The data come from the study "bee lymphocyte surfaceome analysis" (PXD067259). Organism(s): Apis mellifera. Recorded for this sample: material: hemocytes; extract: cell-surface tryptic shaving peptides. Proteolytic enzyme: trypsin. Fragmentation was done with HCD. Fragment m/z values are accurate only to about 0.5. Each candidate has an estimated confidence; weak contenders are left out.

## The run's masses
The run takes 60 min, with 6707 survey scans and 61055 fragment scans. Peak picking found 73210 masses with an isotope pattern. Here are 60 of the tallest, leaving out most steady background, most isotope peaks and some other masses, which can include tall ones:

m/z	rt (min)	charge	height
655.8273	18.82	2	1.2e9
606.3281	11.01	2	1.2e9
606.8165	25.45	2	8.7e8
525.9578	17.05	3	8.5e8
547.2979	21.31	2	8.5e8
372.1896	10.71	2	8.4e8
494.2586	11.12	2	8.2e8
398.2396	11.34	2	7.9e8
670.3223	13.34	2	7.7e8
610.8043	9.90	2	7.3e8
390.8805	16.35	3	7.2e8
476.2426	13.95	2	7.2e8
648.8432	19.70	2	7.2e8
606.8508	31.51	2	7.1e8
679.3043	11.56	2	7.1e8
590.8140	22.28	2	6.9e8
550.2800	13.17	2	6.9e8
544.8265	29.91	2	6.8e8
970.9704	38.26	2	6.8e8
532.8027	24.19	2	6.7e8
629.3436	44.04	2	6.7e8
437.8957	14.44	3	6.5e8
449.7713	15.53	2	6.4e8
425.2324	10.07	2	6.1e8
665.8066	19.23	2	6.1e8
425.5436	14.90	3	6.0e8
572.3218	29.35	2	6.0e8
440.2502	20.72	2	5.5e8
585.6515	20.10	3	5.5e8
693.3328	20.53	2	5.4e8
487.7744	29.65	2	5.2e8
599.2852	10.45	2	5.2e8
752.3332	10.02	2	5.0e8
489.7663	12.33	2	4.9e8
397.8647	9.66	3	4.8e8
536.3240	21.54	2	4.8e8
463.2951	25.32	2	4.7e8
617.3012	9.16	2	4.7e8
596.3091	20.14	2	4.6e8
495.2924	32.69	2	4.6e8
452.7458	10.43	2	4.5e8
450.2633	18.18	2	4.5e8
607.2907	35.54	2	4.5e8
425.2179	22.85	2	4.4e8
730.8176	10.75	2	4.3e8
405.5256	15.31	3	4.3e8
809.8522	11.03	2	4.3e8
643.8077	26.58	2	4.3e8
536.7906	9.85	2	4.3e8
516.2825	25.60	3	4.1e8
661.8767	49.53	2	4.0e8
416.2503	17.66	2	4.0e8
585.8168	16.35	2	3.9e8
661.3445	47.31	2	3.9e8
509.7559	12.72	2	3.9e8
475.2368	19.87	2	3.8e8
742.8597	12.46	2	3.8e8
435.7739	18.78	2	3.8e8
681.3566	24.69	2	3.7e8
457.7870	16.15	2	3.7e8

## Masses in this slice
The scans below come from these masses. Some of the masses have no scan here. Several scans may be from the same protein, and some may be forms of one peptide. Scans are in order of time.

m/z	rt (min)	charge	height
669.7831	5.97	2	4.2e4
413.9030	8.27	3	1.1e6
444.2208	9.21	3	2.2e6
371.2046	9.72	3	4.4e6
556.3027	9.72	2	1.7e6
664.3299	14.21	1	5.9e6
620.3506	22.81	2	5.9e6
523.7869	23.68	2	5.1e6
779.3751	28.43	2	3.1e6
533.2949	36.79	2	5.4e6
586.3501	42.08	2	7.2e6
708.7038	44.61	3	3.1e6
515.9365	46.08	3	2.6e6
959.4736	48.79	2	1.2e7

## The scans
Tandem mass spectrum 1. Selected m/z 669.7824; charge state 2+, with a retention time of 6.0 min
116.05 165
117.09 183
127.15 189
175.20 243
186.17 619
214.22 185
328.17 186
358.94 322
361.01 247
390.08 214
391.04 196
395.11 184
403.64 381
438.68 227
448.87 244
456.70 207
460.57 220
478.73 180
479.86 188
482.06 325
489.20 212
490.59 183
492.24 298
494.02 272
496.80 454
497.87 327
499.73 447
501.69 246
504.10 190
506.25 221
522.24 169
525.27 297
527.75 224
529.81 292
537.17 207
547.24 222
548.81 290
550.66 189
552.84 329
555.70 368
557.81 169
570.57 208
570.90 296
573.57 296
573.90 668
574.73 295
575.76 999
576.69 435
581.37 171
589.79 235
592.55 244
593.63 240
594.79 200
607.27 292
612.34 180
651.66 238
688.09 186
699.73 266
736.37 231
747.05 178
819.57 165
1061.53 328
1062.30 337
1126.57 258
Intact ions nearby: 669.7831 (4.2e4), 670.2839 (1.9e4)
Matched peaks:
175.20: y1
506.25: y4
607.27: y5
214.22: b2
328.17: b3
489.20: y4-NH3
186.17: a2
Best hit: NVNEM(+15.99)QTSEDR
Conf.: 50%
Source protein: Uncharacterized protein LOC725740 (725740, A0A7M7FZT2), if the peptide is right

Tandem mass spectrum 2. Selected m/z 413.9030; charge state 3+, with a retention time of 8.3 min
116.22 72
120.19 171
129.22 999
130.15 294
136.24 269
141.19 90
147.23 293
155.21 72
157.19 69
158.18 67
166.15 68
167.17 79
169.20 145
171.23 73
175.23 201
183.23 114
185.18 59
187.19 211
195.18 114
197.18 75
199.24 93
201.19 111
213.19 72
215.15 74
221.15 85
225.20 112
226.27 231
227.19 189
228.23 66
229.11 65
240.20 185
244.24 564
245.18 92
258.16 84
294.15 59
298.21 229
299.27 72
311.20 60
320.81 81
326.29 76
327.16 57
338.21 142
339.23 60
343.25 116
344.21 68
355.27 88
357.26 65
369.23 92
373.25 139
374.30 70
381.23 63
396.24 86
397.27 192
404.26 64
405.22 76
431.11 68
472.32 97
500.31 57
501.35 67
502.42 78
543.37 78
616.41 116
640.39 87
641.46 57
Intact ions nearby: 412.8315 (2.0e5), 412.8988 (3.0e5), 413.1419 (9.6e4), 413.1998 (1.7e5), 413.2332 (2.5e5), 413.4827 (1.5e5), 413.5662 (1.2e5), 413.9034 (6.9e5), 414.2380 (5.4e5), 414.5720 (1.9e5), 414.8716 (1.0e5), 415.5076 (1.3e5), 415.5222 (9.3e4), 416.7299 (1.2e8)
Matched peaks:
147.23: y1
543.37: y5
640.39: y6
320.81: y6^2
129.22: y1-H2O
226.27: y2-H2O or b2-H2O
244.24: y2 or b2
343.25: y3 or b3
472.32: y4 or b4
Best hit: KDVEKPAEVPK
Conf.: 98%
Source protein: Eukaryotic translation initiation factor 3 subunit J (LOC409796, A0A7M7R9P3)

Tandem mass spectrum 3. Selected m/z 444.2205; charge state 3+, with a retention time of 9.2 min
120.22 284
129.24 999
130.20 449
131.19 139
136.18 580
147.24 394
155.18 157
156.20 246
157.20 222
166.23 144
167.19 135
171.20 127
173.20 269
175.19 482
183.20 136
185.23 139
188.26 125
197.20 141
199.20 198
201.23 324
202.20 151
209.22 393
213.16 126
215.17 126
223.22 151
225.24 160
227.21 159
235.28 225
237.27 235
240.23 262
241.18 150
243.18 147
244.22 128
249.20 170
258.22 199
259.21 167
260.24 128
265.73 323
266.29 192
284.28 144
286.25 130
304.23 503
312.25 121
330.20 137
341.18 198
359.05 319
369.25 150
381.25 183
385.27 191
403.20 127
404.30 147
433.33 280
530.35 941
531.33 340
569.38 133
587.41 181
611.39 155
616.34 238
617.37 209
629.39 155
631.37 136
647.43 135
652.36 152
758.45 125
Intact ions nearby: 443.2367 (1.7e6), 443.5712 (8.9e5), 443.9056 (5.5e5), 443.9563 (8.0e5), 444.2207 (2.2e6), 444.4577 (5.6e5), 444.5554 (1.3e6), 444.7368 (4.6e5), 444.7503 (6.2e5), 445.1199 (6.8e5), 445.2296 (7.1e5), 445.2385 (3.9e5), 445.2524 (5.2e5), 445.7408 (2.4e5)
Matched peaks:
175.19: y1
304.23: y2
433.33: y3
530.35: y4
265.73: y4^2
631.37: y5
258.22: b2
587.41: b5
286.25: y2-H2O
240.23: b2-H2O
369.25: b3-H2O
531.33: y4 isotope
Best hit: EKEEALTPEER
Conf.: 99%
Source protein: Eukaryotic translation initiation factor 3 subunit J (LOC409796, A0A7M7R9P3)

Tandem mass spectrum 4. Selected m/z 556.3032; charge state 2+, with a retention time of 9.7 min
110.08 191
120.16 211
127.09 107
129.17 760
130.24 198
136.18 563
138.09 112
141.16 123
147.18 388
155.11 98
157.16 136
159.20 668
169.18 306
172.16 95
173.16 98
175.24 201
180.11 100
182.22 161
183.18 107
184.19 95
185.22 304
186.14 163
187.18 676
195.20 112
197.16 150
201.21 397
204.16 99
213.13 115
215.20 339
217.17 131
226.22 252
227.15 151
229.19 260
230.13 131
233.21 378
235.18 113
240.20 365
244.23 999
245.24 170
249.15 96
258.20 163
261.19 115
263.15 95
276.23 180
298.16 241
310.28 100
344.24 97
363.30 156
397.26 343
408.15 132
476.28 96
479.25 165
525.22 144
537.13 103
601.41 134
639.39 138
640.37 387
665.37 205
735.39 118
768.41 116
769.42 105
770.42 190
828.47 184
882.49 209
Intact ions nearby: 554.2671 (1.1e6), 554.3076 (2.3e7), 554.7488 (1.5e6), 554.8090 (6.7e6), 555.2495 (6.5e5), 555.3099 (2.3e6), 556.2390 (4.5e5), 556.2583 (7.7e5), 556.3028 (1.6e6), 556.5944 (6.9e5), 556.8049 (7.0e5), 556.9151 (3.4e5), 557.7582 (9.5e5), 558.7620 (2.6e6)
Matched peaks:
147.18: y1
244.23: y2
768.41: y7
215.20: b2
344.24: b3
129.17: y1-H2O
226.22: y2-H2O
197.16: b2-H2O
187.18: a2
640.37: y6 or b6
Best hit: DVEKPAEVPK
Conf.: 99%
Source protein: Eukaryotic translation initiation factor 3 subunit J (LOC409796, A0A7M7R9P3)

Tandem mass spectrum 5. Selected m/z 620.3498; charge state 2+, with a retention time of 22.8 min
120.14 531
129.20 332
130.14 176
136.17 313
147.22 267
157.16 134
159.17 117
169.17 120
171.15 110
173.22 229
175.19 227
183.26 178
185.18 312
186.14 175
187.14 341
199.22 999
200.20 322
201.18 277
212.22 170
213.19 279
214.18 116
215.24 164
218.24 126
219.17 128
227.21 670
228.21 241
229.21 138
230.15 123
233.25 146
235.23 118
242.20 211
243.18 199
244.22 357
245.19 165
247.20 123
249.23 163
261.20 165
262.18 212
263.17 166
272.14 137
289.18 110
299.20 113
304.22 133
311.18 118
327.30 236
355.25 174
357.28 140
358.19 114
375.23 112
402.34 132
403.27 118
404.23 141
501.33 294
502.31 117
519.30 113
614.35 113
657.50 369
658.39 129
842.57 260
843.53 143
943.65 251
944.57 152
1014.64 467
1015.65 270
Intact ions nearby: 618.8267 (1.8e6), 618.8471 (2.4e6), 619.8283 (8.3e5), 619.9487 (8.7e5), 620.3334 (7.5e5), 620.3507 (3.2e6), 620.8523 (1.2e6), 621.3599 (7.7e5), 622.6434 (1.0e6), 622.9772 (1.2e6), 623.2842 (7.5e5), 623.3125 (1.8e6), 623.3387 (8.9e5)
Matched peaks:
147.22: y1
129.20: y1-H2O
227.21: b2-NH3 or y2-NH3
244.22: y2 or b2
Best hit: KDVEKPAEVPK
Conf.: 45%
Source protein: Eukaryotic translation initiation factor 3 subunit J (LOC409796, A0A7M7R9P3), if the peptide is right

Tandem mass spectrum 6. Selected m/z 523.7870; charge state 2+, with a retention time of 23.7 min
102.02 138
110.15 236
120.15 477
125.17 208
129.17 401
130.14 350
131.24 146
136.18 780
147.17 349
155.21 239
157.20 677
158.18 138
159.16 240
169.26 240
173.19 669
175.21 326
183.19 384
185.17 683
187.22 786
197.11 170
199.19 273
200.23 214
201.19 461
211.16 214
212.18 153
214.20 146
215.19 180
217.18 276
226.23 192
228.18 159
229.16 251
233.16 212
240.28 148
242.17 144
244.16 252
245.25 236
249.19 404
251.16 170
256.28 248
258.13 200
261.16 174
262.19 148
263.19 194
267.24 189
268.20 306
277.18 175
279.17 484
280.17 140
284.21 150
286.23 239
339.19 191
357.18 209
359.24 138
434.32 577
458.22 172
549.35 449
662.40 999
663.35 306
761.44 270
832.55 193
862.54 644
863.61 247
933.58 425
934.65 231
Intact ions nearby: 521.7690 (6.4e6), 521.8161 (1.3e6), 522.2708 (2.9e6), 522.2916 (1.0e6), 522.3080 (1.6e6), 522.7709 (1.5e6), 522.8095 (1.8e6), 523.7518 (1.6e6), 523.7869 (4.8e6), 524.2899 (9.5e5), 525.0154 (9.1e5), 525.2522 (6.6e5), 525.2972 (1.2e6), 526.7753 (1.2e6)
Matched peaks:
175.21: y1
434.32: y3
549.35: y4
662.40: y5
761.44: y6
862.54: y7
933.58: y8
185.17: b2
286.23: b3
268.20: b3-H2O
157.20: a2 or y1-H2O
663.35: y5 isotope
863.61: y7 isotope
934.65: y8 isotope
Best hit: IATVLDQMR
Conf.: 99%
Source protein: ADP-dependent glucokinase (413336, A0A7M7R6E5)

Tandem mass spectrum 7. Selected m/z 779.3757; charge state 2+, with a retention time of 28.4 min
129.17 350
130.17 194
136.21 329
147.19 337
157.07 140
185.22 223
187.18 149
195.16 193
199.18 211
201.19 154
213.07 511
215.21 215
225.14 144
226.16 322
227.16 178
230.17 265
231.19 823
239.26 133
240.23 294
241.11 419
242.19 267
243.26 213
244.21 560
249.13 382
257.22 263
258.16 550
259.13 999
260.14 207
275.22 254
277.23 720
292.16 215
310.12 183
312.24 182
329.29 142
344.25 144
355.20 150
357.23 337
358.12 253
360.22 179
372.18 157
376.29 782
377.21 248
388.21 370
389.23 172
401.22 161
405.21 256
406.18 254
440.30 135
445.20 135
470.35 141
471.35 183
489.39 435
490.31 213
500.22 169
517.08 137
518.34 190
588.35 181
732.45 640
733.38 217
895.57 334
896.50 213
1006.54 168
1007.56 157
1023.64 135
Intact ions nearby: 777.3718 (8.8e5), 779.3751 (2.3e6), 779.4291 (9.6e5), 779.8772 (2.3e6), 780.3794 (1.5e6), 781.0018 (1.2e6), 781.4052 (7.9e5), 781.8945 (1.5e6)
Matched peaks:
147.19: y1
275.22: y2
376.29: y3
489.39: y4
588.35: y5
732.45: y7
895.57: y8
1023.64: y9
259.13: b2
406.18: b3
129.17: y1-H2O
257.22: y2-H2O
258.16: y2-NH3
471.35: y4-H2O
1006.54: y9-NH3
241.11: b2-H2O
388.21: b3-H2O
231.19: a2
136.21: immonium Y
377.21: y3 isotope
733.38: y7 isotope
896.50: y8 isotope
Best hit: EEFEQYGSVLTQK
Conf.: 99%
Source protein: Eukaryotic translation initiation factor 3 subunit J (LOC409796, A0A7M7R9P3)

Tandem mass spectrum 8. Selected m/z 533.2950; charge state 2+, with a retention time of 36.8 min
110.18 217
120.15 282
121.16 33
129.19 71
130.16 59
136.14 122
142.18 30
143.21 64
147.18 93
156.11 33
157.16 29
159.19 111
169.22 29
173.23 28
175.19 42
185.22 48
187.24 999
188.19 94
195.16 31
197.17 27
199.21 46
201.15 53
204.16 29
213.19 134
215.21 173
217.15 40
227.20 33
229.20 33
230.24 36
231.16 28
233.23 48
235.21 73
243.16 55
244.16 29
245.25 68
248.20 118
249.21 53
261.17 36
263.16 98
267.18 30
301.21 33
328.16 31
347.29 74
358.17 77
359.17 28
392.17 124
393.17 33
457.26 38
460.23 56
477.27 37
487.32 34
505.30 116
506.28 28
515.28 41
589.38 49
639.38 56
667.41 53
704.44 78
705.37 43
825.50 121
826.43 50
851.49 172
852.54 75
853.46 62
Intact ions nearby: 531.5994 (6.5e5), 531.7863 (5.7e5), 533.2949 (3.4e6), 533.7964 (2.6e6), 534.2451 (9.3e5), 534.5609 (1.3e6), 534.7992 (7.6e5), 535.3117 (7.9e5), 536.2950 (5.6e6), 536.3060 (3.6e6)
Matched peaks:
147.18: y1
248.20: y2
347.29: y3
589.38: y5
704.44: y6
851.49: y7
215.21: b2
477.27: b4
129.19: y1-H2O
230.24: y2-H2O
197.17: b2-H2O
187.24: a2
120.15: immonium F
705.37: y6 isotope
852.54: y7 isotope
Best hit: TLFDELVTK
Conf.: 99%
Source protein: ADP-dependent glucokinase (413336, A0A7M7R6E5)

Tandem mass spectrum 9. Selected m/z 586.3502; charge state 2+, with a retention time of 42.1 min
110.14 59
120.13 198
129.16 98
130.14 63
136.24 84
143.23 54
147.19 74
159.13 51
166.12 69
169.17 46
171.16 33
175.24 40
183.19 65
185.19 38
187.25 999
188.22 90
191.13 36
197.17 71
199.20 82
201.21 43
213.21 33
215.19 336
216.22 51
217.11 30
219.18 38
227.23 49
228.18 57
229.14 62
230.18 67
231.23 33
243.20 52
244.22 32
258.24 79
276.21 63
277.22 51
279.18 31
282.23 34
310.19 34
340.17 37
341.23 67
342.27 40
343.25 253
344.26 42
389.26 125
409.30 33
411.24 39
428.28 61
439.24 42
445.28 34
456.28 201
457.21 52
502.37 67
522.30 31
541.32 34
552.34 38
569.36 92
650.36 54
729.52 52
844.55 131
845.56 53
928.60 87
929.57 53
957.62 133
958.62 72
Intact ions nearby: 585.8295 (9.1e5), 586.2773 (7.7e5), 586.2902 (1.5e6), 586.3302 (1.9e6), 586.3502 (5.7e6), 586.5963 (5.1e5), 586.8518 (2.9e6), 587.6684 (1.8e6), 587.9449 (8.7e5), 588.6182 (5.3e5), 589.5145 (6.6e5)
Matched peaks:
147.19: y1
276.21: y2
389.26: y3
502.37: y4
729.52: y6
844.55: y7
957.62: y8
215.19: b2
129.16: y1-H2O
258.24: y2-H2O
197.17: b2-H2O
310.19: b3-H2O
187.25: a2
845.56: y7 isotope
958.62: y8 isotope
Best hit: TLIDNLLIEK
Conf.: 99%
Source protein: Eukaryotic translation initiation factor 3 subunit J (LOC409796, A0A7M7R9P3)

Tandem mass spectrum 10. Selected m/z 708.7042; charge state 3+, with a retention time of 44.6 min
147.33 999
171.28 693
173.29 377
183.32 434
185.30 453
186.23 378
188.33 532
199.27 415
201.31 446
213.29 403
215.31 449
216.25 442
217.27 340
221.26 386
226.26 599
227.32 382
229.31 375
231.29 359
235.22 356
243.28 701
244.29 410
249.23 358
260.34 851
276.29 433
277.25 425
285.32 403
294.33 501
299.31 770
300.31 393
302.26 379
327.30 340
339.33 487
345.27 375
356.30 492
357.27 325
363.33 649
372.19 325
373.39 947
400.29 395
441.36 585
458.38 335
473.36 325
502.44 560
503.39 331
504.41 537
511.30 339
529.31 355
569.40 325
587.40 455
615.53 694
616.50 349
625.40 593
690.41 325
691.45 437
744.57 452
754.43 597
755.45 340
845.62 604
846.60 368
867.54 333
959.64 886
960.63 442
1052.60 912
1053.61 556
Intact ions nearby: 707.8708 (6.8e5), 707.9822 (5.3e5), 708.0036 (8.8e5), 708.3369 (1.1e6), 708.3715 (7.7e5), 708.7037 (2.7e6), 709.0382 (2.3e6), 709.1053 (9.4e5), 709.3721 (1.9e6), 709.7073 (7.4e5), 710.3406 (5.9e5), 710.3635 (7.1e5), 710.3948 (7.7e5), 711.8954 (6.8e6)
Matched peaks:
147.33: y1
260.34: y2
373.39: y3
502.44: y4
615.53: y5
744.57: y6
845.62: y7
959.64: y8
171.28: b2
299.31: b3
1052.60: b9
616.50: y5 isotope
846.60: y7 isotope
960.63: y8 isotope
1053.61: b9 isotope
Best hit: IGQPQHFDEINTELELLK
Conf.: 99%
Source protein: ADP-dependent glucokinase (413336, A0A7M7R6E5)

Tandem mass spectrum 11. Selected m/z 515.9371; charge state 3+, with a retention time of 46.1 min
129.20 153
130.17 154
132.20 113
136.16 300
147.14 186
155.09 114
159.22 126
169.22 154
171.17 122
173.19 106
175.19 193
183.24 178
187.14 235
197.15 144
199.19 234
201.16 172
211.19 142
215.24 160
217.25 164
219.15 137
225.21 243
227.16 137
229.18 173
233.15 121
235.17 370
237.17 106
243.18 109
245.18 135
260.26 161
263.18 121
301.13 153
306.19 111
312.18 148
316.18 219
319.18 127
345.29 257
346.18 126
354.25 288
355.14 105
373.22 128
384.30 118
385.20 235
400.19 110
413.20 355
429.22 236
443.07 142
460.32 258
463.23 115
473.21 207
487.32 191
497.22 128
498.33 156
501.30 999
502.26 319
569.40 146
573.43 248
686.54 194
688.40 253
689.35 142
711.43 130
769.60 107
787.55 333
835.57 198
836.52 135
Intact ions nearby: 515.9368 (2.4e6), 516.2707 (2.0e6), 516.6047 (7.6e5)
Matched peaks:
147.14: y1
260.26: y2
688.40: y6
835.57: y7
225.21: b2
354.25: b3
501.30: b4
711.43: b6
129.20: y1-H2O
130.17: y1-NH3
197.15: a2
502.26: b4 isotope
689.35: y6 isotope
836.52: y7 isotope
Best hit: HSEFPLFGEELIK
Conf.: 99%
Source protein: Eukaryotic translation initiation factor 3 subunit J (LOC409796, A0A7M7R9P3)

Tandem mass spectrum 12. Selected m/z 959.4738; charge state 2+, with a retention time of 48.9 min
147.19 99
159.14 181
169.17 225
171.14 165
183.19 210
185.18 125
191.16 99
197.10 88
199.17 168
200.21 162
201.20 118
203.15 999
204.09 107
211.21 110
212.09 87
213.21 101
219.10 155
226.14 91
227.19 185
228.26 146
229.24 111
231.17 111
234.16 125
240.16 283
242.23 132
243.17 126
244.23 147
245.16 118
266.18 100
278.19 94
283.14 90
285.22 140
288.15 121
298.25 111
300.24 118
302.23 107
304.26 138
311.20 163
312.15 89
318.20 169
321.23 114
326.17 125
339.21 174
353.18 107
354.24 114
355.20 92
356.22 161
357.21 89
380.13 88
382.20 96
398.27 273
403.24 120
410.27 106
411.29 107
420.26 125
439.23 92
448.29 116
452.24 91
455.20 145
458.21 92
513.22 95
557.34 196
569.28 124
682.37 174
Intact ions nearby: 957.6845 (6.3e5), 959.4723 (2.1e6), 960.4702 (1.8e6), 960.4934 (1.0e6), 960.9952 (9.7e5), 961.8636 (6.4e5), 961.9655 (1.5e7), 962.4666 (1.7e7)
Matched peaks: no assignments
Best hit: no confident match

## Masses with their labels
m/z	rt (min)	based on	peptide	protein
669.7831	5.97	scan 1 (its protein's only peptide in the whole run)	NVNEM(+15.99)QTSEDR (only a guess)	Uncharacterized protein LOC725740 (A0A7M7FZT2), if the peptide is right (rests on one peptide)
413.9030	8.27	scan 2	KDVEKPAEVPK	Eukaryotic translation initiation factor 3 subunit J (A0A7M7R9P3)
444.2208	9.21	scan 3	EKEEALTPEER	Eukaryotic translation initiation factor 3 subunit J (A0A7M7R9P3)
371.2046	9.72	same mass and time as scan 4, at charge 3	DVEKPAEVPK	Eukaryotic translation initiation factor 3 subunit J (A0A7M7R9P3)
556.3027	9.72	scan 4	DVEKPAEVPK	Eukaryotic translation initiation factor 3 subunit J (A0A7M7R9P3)
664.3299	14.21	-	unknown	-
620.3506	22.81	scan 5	KDVEKPAEVPK (only a guess)	Eukaryotic translation initiation factor 3 subunit J (A0A7M7R9P3), if the peptide is right
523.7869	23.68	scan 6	IATVLDQMR	ADP-dependent glucokinase (A0A7M7R6E5)
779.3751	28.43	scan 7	EEFEQYGSVLTQK	Eukaryotic translation initiation factor 3 subunit J (A0A7M7R9P3)
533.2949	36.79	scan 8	TLFDELVTK	ADP-dependent glucokinase (A0A7M7R6E5)
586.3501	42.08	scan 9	TLIDNLLIEK	Eukaryotic translation initiation factor 3 subunit J (A0A7M7R9P3)
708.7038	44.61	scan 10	IGQPQHFDEINTELELLK	ADP-dependent glucokinase (A0A7M7R6E5)
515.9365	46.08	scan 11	HSEFPLFGEELIK	Eukaryotic translation initiation factor 3 subunit J (A0A7M7R9P3)
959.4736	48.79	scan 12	unknown	-

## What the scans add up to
- Scans 2, 3, 4, 7, 9 and 11: 6 peptides of Eukaryotic translation initiation factor 3 subunit J (LOC409796, A0A7M7R9P3). These scans cover residues 44-54, 84-94, 136-148, 155-167 and 183-192 of its 236 residues. Scan 5 may belong here too.
- Scans 6, 8 and 10: 3 peptides of ADP-dependent glucokinase (413336, A0A7M7R6E5). These scans cover residues 81-98, 118-126 and 331-339 of its 482 residues.